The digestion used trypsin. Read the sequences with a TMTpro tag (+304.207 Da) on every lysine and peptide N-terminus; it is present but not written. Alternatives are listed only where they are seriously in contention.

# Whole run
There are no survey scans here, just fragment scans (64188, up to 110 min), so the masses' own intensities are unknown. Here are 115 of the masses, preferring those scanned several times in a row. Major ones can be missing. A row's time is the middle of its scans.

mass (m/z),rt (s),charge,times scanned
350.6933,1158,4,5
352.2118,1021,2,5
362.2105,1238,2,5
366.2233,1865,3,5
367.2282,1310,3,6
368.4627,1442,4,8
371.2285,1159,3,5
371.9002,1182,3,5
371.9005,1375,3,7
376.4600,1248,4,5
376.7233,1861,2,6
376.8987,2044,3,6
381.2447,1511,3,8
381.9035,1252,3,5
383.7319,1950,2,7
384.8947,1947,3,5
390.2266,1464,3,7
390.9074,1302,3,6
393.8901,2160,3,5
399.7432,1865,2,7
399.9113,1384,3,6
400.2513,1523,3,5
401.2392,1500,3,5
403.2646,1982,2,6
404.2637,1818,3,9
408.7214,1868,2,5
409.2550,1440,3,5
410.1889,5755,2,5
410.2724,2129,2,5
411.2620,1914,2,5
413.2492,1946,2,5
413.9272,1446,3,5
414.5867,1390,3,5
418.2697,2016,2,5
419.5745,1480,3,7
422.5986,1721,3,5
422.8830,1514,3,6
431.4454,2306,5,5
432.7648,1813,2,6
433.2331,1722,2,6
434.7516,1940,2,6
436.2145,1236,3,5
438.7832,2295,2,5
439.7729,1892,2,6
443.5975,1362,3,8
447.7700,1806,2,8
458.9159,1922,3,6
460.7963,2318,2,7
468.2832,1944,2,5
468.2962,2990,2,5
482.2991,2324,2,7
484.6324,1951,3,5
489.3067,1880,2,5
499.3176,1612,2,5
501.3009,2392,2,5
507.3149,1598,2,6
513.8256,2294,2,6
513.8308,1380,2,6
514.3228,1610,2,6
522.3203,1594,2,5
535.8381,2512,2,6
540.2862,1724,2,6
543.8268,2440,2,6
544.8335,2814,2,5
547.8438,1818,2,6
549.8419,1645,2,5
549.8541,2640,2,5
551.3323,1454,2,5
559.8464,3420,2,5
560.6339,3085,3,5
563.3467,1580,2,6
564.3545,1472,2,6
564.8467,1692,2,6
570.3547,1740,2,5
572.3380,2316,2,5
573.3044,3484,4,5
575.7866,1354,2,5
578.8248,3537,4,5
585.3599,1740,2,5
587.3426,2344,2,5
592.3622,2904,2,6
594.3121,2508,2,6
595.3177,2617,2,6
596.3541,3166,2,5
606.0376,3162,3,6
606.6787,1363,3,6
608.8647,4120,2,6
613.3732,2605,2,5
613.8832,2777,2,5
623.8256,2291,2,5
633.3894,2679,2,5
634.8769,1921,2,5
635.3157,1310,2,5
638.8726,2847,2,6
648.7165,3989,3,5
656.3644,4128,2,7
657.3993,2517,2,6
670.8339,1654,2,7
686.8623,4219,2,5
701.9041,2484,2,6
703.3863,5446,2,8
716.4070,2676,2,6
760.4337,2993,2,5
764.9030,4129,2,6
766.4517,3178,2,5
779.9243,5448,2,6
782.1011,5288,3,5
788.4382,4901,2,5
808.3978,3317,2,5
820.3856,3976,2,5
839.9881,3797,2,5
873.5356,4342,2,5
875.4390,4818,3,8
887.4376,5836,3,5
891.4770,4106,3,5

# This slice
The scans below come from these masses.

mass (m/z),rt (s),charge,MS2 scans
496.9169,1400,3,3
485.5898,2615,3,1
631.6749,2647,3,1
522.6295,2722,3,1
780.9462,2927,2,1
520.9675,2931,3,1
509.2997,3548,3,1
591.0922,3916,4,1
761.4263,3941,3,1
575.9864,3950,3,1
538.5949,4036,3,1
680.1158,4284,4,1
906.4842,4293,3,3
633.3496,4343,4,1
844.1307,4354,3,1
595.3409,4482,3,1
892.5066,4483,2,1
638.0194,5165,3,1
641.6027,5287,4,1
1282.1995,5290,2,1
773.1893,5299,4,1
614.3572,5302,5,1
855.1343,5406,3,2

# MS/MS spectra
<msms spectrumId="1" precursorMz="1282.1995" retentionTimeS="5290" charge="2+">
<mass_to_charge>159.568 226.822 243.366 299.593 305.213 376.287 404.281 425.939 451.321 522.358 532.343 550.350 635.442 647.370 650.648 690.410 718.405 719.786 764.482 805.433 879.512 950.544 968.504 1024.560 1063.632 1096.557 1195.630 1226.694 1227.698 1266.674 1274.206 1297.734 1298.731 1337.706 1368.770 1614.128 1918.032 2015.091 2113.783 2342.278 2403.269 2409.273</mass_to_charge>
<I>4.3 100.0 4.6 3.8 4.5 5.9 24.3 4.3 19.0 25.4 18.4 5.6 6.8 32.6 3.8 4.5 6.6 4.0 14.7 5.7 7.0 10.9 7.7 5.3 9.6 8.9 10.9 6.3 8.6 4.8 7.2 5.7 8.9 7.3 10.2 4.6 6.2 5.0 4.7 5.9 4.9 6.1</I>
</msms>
Peptide candidates:
1) VQN(deam)ASYQVAAYLADEIAK	0.98
Fragment annotation: y1 451.321; y2 522.358; y3 635.442; y4 764.482; y5 879.512; y6 950.544; y7 1063.632; y8 1226.694; y9 1297.734; y10 1368.770; b1 404.281; b2 532.343; b3 647.370; b4 718.405; b5 805.433; b6 968.504; b7 1096.557; b8 1195.630; b9 1266.674; b10 1337.706; a1 376.287; a4 690.410; whole tag 305.213; y8 iso1 1227.698; y9 iso1 1298.731

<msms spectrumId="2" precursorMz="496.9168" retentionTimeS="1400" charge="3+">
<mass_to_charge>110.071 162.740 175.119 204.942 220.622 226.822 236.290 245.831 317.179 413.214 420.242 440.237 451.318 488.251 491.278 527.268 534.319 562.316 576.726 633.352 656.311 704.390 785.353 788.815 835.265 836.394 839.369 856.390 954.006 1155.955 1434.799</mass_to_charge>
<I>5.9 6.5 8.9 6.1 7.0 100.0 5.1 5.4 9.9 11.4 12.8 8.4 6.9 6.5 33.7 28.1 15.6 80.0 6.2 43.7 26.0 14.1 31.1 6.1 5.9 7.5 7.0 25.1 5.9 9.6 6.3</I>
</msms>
Peptide candidates:
1) DAAAAEESHQR	0.99
Fragment annotation: y1 175.119; y3 440.237; y3++ 220.622; y4 527.268; y5 656.311; y6 785.353; y7 856.390; b1 420.242; b2 491.278; b3 562.316; b4 633.352; b5 704.390; y7-NH3 839.369; a3 534.319; immonium H 110.071

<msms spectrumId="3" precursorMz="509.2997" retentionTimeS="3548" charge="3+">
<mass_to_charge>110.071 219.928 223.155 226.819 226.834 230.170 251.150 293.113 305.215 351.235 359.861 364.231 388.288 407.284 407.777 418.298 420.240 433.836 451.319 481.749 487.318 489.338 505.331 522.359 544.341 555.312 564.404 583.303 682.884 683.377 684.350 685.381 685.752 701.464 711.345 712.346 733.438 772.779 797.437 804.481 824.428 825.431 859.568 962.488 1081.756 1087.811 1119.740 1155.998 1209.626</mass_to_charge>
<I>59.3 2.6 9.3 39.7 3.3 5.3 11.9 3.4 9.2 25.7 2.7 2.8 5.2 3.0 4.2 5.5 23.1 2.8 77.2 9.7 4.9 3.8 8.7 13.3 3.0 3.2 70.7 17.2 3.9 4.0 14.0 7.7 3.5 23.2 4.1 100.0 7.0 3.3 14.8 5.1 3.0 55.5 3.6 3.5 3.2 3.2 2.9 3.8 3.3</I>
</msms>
Peptide candidates:
1) DYEIHLK	0.99
Fragment annotation: y1 451.319; y2 564.404; y3 701.464; y3++ 351.235; y4++ 407.777; b1 420.240; b2 583.303; b3 712.346; b4 825.431; b5 962.488; b5++ 481.749; a2 555.312; a3 684.350; a4 797.437; int(IH-CO) 223.155; int(IH) 251.150; int(YE) 293.113; int(IHL) 364.231; immonium H 110.071; whole tag 305.215

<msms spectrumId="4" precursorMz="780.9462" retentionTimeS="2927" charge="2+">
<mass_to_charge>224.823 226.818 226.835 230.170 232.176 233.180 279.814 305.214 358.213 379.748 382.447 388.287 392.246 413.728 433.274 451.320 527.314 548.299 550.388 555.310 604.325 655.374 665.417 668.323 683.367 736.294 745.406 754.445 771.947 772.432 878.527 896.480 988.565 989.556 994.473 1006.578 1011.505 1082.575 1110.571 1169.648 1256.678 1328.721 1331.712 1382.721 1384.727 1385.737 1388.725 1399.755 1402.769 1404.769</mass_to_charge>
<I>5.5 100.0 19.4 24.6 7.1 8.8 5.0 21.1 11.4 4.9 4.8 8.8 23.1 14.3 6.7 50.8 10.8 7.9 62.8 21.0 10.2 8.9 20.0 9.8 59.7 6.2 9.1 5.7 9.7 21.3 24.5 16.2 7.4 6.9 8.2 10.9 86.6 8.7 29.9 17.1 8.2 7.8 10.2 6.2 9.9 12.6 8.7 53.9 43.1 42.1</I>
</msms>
Peptide candidates:
1) SYQVNDVK	0.99
Fragment annotation: y1 451.320; y2 550.388; y3 665.417; y5 878.527; y6 1006.578; y7 1169.648; b1 392.246; b2 555.310; b3 683.367; b5 896.480; b6 1011.505; b7 1110.571; y6-H2O 988.565; y6-NH3 989.556; b6-NH3 994.473; a2 527.314; a3 655.374; a7 1082.575; p-H2O++ 771.947; p-NH3++ 772.432; whole tag 305.214

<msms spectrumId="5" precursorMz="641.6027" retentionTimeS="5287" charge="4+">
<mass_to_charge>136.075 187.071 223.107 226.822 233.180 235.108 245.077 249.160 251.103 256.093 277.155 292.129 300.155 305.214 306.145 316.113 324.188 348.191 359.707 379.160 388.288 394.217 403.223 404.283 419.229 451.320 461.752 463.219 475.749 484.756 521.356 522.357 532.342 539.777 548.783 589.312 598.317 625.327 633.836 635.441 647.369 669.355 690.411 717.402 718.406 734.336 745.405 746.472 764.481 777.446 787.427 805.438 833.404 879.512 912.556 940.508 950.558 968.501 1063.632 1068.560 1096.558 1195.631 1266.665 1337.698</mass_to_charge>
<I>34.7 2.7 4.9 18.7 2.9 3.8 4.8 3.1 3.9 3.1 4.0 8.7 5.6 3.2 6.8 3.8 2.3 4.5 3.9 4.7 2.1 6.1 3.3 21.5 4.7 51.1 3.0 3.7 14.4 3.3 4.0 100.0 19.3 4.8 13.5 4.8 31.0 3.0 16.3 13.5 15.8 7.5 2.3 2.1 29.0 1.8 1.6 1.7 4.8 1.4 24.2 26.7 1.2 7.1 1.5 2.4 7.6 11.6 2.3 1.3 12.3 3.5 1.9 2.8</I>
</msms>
Same neutral mass as scan 1, at another charge and at about the same time. Shared peaks include that scan's b9, b10, y1, y2, y3, y4, y5 and y7.
Peptide candidates:
1) VQN(deam)ASYQVAAYLADEIAK	0.98
Fragment annotation: y1 451.320; y2 522.357; y3 635.441; y4 764.481; y5 879.512; y7 1063.632; b1 404.283; b2 532.342; b3 647.369; b4 718.406; b5 805.438; b6 968.501; b7 1096.558; b8 1195.631; b9 1266.665; b10 1337.698; y4-H2O 746.472; b5-H2O 787.427; a4 690.411; a5 777.446; a6 940.508; a7 1068.560; int(N(deam)A) 187.071; int(SY-CO) 223.107; int(AY) 235.108; int(DE) 245.077; int(YL-CO) 249.160; int(SY) 251.103; int(YL) 277.155; int(YQ) 292.129; int(LAD) 300.155; int(AAY) 306.145; int(ADE) 316.113; int(AYL) 348.191; int(SYQ) 379.160; int(AAYL) 419.229; int(YLAD) 463.219; immonium Y 136.075; whole tag 305.214

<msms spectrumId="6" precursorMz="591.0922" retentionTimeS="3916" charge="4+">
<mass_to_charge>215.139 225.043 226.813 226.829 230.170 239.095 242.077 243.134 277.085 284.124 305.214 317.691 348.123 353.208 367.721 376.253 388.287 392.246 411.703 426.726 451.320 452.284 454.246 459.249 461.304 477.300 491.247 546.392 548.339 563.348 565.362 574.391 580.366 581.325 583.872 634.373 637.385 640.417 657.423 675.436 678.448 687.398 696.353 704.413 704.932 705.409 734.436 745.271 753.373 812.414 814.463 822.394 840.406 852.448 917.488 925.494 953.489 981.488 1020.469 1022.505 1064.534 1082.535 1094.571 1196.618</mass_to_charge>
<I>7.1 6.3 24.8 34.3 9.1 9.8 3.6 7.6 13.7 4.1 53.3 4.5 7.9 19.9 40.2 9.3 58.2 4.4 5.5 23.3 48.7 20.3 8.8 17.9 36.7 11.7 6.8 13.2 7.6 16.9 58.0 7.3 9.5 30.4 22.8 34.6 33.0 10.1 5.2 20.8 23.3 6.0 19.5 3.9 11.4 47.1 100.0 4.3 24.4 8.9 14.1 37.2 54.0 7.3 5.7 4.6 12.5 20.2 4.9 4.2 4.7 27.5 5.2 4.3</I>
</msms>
Peptide candidates:
1) FEN(deam)GSIEIKPGEK	0.99
Fragment annotation: y1 451.320; y2 580.366; y3 637.385; y4 734.436; y4++ 367.721; y5++ 583.872; y6++ 640.417; y7++ 704.932; b1 452.284; b2 581.325; b3 696.353; b4 753.373; b5 840.406; b6 953.489; b7 1082.535; b9++ 814.463; b5-H2O 822.394; a5 812.414; a6 925.494; int(IE-CO) 215.139; int(IE) 243.134; int(PGE) 284.124; int(IK) 546.392; int(EIK-H2O) 657.423; int(EIK) 675.436; whole tag 305.214

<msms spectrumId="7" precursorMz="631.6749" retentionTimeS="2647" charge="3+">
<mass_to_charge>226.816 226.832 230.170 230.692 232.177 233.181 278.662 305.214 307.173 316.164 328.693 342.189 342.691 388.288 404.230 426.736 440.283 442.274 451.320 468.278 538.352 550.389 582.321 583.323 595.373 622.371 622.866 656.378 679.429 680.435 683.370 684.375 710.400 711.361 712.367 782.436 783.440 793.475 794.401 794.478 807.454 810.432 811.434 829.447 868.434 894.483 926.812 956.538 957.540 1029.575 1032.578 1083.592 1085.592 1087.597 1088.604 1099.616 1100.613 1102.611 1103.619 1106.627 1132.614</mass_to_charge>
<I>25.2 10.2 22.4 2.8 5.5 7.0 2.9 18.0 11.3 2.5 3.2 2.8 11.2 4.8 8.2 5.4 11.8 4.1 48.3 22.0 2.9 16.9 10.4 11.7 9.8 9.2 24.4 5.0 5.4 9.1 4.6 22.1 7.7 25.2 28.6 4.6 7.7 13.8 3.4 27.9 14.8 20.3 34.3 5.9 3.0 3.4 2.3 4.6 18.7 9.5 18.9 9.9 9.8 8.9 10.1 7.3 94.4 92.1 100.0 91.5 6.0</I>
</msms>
Peptide candidates:
1) HNGAPAFSPDGSK	0.90
Fragment annotation: y1 451.320; y2 538.352; y3 595.373; y4 710.400; y5 807.454; y5++ 404.230; y6 894.483; b1 442.274; b2++ 278.662; b3++ 307.173; b4 684.375; b4++ 342.691; b6++ 426.736; a4 656.378; whole tag 305.214

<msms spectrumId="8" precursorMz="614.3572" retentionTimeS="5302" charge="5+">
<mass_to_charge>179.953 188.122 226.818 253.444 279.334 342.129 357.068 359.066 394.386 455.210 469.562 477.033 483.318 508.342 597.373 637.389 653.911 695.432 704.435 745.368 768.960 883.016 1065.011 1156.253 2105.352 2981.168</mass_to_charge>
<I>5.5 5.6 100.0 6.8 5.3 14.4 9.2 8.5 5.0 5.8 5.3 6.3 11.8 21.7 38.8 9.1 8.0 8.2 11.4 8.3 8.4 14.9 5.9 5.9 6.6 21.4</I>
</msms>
Peptide candidates:
1) IKDLDITELDVLPEDLEGK	0.90
Fragment annotation: y2 508.342; y3 637.389; b3++ 483.318; b5++ 597.373; b6++ 653.911; b7++ 704.435; b8++ 768.960; b10++ 883.016; b7-H2O++ 695.432; int(PED) 342.129; int(LPED) 455.210

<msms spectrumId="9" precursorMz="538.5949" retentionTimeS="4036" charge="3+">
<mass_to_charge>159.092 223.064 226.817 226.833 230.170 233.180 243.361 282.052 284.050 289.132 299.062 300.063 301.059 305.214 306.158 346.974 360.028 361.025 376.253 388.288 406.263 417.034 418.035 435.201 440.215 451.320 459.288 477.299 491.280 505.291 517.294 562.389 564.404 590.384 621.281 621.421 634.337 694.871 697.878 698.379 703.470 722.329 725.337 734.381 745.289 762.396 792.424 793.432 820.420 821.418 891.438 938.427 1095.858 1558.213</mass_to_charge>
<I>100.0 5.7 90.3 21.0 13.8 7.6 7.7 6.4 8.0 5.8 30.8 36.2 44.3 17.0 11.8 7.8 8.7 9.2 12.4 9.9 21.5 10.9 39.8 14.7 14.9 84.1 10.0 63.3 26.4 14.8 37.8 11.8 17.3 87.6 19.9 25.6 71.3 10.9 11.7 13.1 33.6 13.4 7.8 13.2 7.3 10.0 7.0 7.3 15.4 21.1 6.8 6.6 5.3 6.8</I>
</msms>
Peptide candidates:
1) GEWGSATWEMR	0.99
Fragment annotation: y2 306.158; y3 435.201; y4 621.281; y5 722.329; b2 491.280; b4 734.381; b5 821.418; y2-NH3 289.132; immonium W 159.092; whole tag 305.214

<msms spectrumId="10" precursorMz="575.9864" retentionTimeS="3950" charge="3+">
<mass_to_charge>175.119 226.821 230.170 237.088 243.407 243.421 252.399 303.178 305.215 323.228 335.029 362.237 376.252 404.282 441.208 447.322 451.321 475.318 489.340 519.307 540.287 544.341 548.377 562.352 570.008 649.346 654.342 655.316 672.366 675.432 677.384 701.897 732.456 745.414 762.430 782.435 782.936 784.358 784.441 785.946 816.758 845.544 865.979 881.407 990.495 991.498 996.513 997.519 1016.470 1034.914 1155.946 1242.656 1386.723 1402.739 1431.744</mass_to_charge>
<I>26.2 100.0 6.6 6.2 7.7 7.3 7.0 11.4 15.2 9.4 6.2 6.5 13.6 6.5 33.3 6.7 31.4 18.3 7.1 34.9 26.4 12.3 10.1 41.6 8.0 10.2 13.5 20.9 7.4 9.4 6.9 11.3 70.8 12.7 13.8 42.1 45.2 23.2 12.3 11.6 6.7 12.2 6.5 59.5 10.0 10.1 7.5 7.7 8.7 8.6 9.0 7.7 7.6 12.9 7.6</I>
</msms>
Peptide candidates:
1) GLSLGLPEDHIDR	0.99
Fragment annotation: y1 175.119; y4 540.287; y5 655.316; y6 784.358; y7 881.407; y7++ 441.208; b1 362.237; b2 475.318; b3 562.352; b4 675.432; b5 732.456; b6 845.544; b3-H2O 544.341; a2 447.322; whole tag 305.215

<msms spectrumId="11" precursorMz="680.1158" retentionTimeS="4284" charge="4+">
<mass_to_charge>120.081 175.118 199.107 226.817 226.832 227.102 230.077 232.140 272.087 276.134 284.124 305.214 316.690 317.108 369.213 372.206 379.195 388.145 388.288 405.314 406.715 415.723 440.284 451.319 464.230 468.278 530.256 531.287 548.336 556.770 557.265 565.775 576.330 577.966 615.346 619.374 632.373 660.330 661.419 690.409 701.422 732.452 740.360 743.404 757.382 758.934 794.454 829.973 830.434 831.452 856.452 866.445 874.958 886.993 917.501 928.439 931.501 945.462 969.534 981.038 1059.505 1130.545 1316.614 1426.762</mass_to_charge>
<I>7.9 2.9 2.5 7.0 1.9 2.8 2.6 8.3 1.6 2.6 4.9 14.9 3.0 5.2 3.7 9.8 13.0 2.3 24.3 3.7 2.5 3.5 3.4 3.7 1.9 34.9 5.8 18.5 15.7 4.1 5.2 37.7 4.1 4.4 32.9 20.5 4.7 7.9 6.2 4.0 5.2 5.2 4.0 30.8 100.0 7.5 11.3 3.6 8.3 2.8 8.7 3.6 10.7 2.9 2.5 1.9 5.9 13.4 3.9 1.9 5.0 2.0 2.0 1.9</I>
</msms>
Peptide candidates:
1) YFQSDNAADKLVPEGIEGR	0.99
Fragment annotation: y1 175.118; y2 232.140; y5 531.287; y6 660.330; y7 757.382; y7++ 379.195; y8 856.452; y9 969.534; y10++ 701.422; y11++ 758.934; y12++ 794.454; y13++ 829.973; y14++ 886.993; b1 468.278; b2 615.346; b3 743.404; b4 830.434; b5 945.462; b6 1059.505; b7 1130.545; b9 1316.614; b10++ 874.958; b11++ 931.501; b12++ 981.038; y7-NH3 740.360; b5-NH3 928.439; b10-NH3++ 866.445; a1 440.284; int(PE-CO) 199.107; int(PE) 227.102; int(DN) 230.077; int(FQ) 276.134; int(PEG) 284.124; int(SDN) 317.108; int(SDNA) 388.145; int(DK) 548.336; int(ADK) 619.374; int(DKL) 661.419; int(AADK) 690.409; int(ADKL) 732.452; immonium F 120.081; whole tag 305.214

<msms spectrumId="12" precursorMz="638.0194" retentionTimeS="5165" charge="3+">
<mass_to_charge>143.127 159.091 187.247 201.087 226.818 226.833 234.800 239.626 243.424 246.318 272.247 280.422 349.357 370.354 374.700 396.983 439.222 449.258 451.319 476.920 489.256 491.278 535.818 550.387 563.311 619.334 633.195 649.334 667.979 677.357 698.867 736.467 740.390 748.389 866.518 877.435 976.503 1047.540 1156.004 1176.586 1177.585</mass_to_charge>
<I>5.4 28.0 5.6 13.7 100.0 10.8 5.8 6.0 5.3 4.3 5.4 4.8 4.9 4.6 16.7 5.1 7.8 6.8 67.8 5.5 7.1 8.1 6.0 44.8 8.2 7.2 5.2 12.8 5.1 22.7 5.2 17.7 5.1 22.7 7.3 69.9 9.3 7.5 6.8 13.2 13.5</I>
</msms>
Peptide candidates:
1) GEWAEVAEWVK	0.99
Fragment annotation: y1 451.319; y2 550.387; y3 736.467; b2 491.278; b3 677.357; b4 748.389; b5 877.435; b6 976.503; b7 1047.540; b8 1176.586; int(AE) 201.087; immonium W 159.091; b8 iso1 1177.585

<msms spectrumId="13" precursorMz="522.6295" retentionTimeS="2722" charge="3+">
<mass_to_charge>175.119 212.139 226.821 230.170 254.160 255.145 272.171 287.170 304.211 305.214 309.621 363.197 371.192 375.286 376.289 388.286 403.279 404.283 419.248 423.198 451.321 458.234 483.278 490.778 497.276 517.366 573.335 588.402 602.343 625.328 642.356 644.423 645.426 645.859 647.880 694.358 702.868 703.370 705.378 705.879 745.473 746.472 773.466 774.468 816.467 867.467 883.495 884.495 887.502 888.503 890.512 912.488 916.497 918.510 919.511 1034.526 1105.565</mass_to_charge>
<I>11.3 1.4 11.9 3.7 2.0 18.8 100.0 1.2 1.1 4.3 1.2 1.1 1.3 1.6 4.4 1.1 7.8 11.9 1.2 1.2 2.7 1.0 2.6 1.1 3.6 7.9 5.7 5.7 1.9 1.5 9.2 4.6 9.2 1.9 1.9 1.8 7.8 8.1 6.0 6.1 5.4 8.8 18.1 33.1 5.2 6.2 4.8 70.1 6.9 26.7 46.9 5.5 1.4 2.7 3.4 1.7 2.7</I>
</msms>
Peptide candidates:
1) RAGFEGAPLSTR	0.90
Fragment annotation: y1 175.119; y3 363.197; y5 573.335; y5++ 287.170; y10 1034.526; y11 1105.565; b7++ 497.276; b9++ 602.343; b10++ 645.859; whole tag 305.214

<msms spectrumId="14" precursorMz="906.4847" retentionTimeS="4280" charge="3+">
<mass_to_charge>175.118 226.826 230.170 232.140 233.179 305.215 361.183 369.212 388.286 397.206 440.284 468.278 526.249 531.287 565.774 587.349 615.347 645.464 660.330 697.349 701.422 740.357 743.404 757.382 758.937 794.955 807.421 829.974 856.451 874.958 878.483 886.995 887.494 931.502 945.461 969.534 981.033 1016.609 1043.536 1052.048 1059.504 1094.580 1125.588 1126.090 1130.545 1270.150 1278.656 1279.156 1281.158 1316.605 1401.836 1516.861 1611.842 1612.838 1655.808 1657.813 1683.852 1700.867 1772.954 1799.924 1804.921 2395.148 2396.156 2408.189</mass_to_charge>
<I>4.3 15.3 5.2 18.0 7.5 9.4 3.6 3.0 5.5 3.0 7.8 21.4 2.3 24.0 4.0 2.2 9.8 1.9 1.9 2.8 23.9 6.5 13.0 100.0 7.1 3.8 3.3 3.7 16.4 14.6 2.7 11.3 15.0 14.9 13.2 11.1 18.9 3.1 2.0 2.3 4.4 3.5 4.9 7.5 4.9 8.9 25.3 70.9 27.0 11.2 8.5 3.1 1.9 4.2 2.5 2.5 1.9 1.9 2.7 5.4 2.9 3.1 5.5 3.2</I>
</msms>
The same neutral mass as scan 11, in a different charge state and at about the same time. Shared peaks include that scan's y6, y7, y8, y9, y10++, y11++, y13++ and y14++.
Peptide candidates:
1) YFQSDNAADKLVPEGIEGR	0.99
Fragment annotation: y1 175.118; y2 232.140; y3 361.183; y5 531.287; y6 660.330; y7 757.382; y8 856.451; y9 969.534; y10 1401.836; y10++ 701.422; y11 1516.861; y11++ 758.937; y13++ 829.974; y14++ 886.995; y17++ 1052.048; y18++ 1125.588; b1 468.278; b2 615.347; b3 743.404; b5 945.461; b6 1059.504; b7 1130.545; b9 1316.605; b10++ 874.958; b11++ 931.502; b12++ 981.033; y7-NH3 740.357; y14-NH3++ 878.483; y17-NH3++ 1043.536; a1 440.284; a2 587.349; int(PEGI) 397.206; int(PEGIE) 526.249; int(KLV) 645.464; whole tag 305.215; y14++ iso1 887.494; y18++ iso1 1126.090

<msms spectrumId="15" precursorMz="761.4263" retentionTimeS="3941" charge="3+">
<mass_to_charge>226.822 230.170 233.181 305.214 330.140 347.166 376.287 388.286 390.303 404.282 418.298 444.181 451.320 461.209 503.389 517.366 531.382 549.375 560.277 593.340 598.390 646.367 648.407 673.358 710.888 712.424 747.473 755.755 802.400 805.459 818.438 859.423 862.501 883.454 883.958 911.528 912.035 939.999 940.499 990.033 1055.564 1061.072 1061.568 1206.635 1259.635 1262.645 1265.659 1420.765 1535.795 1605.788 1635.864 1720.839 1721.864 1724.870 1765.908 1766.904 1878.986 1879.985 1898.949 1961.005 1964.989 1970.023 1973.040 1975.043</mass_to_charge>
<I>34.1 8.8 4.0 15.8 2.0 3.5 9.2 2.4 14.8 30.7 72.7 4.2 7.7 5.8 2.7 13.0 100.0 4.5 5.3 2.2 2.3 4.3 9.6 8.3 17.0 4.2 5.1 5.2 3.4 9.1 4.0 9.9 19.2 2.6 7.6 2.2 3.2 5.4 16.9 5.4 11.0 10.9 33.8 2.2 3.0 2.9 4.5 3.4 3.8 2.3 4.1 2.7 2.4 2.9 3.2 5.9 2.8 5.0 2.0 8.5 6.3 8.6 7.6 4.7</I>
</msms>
Peptide candidates:
1) VIMVDEKGEIVNGDR	0.99
Fragment annotation: y3 347.166; y4 461.209; y5 560.277; y6 673.358; y7 802.400; y8 859.423; y9++ 646.367; y10 1420.765; y10++ 710.888; y11 1535.795; y13 1765.908; y13++ 883.454; y14 1878.986; y14++ 939.999; b1 404.282; b2 517.366; b3 648.407; b4 747.473; b5 862.501; b7++ 712.424; b9++ 805.459; b11++ 911.528; y3-NH3 330.140; y4-NH3 444.181; a1 376.287; p-NH3+++ 755.755; whole tag 305.214; b11++ iso1 912.035; y13 iso1 1766.904; y14 iso1 1879.985

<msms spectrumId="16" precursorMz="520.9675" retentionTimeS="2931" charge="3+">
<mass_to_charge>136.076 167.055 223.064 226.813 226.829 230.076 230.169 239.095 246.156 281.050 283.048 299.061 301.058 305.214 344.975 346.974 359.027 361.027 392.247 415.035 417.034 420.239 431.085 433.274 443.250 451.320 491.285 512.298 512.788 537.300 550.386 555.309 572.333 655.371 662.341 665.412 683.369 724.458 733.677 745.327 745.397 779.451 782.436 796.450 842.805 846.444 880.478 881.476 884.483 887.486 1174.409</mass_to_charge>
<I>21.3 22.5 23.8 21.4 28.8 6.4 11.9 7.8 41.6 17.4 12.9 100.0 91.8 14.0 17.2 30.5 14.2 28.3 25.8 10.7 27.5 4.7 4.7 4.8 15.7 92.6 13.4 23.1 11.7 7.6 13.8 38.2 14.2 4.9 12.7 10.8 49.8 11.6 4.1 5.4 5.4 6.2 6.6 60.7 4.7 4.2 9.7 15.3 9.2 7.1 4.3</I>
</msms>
Same neutral mass as scan 4, in a different charge state and at about the same time. Recurring here: that scan's b1, b2, b3, y1, y2 and y3.
Peptide candidates:
1) SYQVNDVK	0.99
Fragment annotation: y1 451.320; y2 550.386; y3 665.412; y4 779.451; b1 392.247; b2 555.309; b3 683.369; b4 782.436; b2-H2O 537.300; a3 655.371; immonium Y 136.076; whole tag 305.214

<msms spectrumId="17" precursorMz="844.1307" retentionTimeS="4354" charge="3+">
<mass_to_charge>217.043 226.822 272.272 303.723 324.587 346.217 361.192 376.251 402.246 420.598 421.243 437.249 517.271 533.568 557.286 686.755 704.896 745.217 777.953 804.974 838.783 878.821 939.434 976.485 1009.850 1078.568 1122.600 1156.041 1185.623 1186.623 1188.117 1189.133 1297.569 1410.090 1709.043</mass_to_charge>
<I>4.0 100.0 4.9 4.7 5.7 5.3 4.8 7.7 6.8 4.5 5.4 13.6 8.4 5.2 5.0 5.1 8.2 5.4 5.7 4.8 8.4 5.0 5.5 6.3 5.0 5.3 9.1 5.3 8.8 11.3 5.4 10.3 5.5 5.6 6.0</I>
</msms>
Peptide candidates:
1) ALENEDKPQVFVDYVR	0.90
Fragment annotation: y3 437.249; y9 1122.600; y10++ 777.953; b1 376.251; b6 976.485; b7++ 704.896

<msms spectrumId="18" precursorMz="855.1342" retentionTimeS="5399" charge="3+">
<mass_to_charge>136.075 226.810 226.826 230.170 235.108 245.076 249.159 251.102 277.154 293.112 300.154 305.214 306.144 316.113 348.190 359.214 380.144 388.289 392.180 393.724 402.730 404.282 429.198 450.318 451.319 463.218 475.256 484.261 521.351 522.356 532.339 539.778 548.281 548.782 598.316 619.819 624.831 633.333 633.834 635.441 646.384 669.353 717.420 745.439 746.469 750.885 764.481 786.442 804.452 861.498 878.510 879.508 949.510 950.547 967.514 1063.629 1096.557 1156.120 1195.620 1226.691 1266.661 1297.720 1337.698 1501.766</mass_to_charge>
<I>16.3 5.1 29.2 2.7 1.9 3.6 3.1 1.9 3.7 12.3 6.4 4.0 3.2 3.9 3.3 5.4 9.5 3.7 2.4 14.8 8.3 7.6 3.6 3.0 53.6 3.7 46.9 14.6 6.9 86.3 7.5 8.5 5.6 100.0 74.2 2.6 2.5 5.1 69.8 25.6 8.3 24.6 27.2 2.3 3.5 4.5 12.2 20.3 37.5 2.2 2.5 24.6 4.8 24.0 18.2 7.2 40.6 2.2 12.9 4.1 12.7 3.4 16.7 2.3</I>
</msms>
The same neutral mass as scan 5, in a different charge state, but 2 min later. A modification may sit on another residue here, which would move the fragments between the two sites. Recurring here: that scan's b9, b10, y1, y2, y3, y4, y5 and y7.
Peptide candidates:
1) VQNASYQ(deam)VAAYLADEIAK	0.99
Fragment annotation: y1 451.319; y2 522.356; y3 635.441; y4 764.481; y5 879.508; y6 950.547; y7 1063.629; y8 1226.691; y9 1297.720; b1 404.282; b2 532.339; b3 646.384; b4 717.420; b5 804.452; b6 967.514; b7 1096.557; b8 1195.620; b9 1266.661; b10 1337.698; y4-H2O 746.469; y5-H2O 861.498; b5-H2O 786.442; b6-H2O 949.510; int(AY) 235.108; int(DE) 245.076; int(YL-CO) 249.159; int(SY) 251.102; int(YL) 277.154; int(YQ(deam)) 293.112; int(Q(deam)VA) 300.154; int(AAY) 306.144; int(ADE) 316.113; int(AYL) 348.190; int(SYQ(deam)) 380.144; int(YQ(deam)V) 392.180; int(LADE) 429.198; int(YQ(deam)VA) 463.218; immonium Y 136.075; whole tag 305.214

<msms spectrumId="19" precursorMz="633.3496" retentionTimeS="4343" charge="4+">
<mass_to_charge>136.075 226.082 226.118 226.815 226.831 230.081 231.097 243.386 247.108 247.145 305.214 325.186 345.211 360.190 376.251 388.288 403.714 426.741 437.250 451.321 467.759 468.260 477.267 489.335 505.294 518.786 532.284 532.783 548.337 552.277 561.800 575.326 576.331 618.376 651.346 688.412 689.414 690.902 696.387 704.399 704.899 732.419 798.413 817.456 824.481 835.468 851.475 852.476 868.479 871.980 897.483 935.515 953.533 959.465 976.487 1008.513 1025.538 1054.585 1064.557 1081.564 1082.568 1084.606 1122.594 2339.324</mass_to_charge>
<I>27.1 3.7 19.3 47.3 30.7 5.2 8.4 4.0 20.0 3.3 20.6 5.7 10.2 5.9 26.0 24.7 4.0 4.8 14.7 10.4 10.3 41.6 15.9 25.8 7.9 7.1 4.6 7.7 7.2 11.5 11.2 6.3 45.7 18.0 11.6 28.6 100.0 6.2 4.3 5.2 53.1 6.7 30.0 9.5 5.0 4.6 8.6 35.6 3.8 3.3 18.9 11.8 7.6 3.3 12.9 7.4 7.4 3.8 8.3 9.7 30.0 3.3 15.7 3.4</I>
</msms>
The same neutral mass as scan 17, in a different charge state and at about the same time. The peaks in common include scan 17's b1, b6, b7++, y3 and y9.
Peptide candidates:
1) ALENEDKPQVFVDYVR	0.99
Fragment annotation: y3 437.250; y4 552.277; y5 651.346; y6 798.413; y7 897.483; y8 1025.538; y9 1122.594; y9++ 561.800; y11++ 835.468; b1 376.251; b2 489.335; b3 618.376; b4 732.419; b6 976.487; b7++ 704.899; b9++ 817.456; y8-NH3 1008.513; b6-NH3 959.465; b7-NH3++ 696.387; int(PQV) 325.186; immonium Y 136.075; whole tag 305.214

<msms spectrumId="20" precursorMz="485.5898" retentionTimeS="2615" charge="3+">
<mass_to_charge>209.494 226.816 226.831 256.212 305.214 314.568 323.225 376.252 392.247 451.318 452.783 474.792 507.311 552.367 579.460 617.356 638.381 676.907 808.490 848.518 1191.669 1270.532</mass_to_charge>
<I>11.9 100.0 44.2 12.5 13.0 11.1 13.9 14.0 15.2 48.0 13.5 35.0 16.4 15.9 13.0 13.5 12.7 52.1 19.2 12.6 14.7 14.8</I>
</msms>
Peptide candidates: no peptide assigned

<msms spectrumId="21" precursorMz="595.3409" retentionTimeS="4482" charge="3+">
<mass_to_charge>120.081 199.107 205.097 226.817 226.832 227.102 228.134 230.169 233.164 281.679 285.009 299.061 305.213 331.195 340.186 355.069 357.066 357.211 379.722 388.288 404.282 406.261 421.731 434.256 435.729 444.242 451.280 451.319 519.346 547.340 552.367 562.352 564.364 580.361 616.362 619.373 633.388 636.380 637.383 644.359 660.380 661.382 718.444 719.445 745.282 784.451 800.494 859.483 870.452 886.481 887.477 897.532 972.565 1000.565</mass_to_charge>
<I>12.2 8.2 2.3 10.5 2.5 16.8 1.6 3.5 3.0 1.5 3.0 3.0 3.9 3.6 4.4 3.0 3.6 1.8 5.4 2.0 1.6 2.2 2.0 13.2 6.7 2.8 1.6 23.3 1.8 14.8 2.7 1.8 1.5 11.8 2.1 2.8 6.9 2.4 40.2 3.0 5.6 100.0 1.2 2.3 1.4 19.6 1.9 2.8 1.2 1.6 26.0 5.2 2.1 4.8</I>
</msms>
Peptide candidates:
1) ELNPELFGEK	0.99
Fragment annotation: y1 451.319; y2 580.361; y3 637.383; y4 784.451; y5 897.532; b1 434.256; b2 547.340; b3 661.382; b5 887.477; b6 1000.565; y2-H2O 562.352; y2-H2O++ 281.679; y3-H2O 619.373; b3-NH3 644.359; b5-NH3 870.452; a1 406.261; a2 519.346; a3 633.388; a5 859.483; a6 972.565; int(PE-CO) 199.107; int(FG) 205.097; int(PE) 227.102; int(LN) 228.134; int(PEL) 340.186; immonium F 120.081; whole tag 305.213

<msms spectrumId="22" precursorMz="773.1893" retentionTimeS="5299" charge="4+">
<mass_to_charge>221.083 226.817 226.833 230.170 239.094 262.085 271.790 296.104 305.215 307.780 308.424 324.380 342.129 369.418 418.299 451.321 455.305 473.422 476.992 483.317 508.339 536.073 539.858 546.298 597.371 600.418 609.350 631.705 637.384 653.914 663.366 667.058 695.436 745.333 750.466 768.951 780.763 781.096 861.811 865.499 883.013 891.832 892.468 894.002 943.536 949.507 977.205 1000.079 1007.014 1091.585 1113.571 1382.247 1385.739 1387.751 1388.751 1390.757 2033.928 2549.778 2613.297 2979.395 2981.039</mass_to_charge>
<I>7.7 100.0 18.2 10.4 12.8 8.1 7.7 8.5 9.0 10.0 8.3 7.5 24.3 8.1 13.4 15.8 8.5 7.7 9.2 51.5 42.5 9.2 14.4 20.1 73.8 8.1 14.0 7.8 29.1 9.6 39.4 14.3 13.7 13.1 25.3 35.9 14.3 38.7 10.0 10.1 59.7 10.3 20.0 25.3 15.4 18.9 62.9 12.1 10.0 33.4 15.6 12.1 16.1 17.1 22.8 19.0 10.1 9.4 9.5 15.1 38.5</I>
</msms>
Against scan 8, the neutral mass is about 21.98 Da heavier. Recurring here: scan 8's b3++, b5++, b6++, b8++, y2 and y3. Moved by the same mass, divided by the ion's charge: scan 8's b10++ to 894.002.
Peptide candidates:
1) IKDLDITELDVLPEDLEGK plus a sodium ion in place of a proton (+21.982 Da), site not determined	0.90
Fragment annotation: y1 451.321; y2 508.339; y3 637.384; y4 750.466; y5 865.499; y7 1091.585; y7++ 546.298; y13++ 892.468; b1 418.299; b3++ 483.317; b4++ 539.858; b5++ 597.371; b6++ 653.914; b8++ 768.951; b10++ 894.002; b11++ 943.536; b12++ 1000.079; b7-H2O++ 695.436; int(PED) 342.129; whole tag 305.215

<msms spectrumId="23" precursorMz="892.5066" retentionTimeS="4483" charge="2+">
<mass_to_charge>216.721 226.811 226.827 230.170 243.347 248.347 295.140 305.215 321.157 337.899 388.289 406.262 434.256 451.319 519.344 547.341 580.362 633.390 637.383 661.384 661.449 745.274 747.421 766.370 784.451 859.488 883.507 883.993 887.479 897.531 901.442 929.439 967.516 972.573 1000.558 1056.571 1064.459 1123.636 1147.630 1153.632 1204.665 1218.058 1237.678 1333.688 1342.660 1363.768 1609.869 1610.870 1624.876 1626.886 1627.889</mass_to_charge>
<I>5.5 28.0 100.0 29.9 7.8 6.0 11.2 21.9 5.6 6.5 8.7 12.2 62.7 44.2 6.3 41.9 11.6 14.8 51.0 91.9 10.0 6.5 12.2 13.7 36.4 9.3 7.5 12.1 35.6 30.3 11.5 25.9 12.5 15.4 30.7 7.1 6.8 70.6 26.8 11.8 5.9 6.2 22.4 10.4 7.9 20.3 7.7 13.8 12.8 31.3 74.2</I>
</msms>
Same neutral mass as scan 21, at another charge and at about the same time. Shared peaks include scan 21's b3, b5, b6, y1, y2, y3, y4 and y5.
Peptide candidates:
1) ELNPELFGEK	0.99
Fragment annotation: y1 451.319; y2 580.362; y3 637.383; y4 784.451; y5 897.531; y7 1123.636; y8 1237.678; b1 434.256; b2 547.341; b3 661.384; b5 887.479; b6 1000.558; b7 1147.630; b9 1333.688; a1 406.262; a2 519.344; a3 633.390; a5 859.488; a6 972.573; p-H2O++ 883.507; p-NH3++ 883.993; whole tag 305.215

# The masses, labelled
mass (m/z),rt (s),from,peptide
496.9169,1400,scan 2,DAAAAEESHQR
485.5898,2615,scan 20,unknown
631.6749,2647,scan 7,HNGAPAFSPDGSK
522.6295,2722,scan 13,RAGFEGAPLSTR
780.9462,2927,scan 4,SYQVNDVK
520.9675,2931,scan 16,SYQVNDVK
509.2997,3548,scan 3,DYEIHLK
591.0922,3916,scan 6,FEN(deam)GSIEIKPGEK
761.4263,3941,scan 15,VIMVDEKGEIVNGDR
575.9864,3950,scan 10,GLSLGLPEDHIDR
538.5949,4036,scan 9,GEWGSATWEMR
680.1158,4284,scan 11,YFQSDNAADKLVPEGIEGR
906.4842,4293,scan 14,YFQSDNAADKLVPEGIEGR
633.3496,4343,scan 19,ALENEDKPQVFVDYVR
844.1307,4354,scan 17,ALENEDKPQVFVDYVR
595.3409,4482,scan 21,ELNPELFGEK
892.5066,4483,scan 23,ELNPELFGEK
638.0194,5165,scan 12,GEWAEVAEWVK
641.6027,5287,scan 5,VQN(deam)ASYQVAAYLADEIAK
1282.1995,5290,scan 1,VQN(deam)ASYQVAAYLADEIAK
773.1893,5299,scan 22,IKDLDITELDVLPEDLEGK with a sodium ion in place of a proton (+21.982 Da) (unlocalised)
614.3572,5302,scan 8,IKDLDITELDVLPEDLEGK
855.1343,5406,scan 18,VQNASYQ(deam)VAAYLADEIAK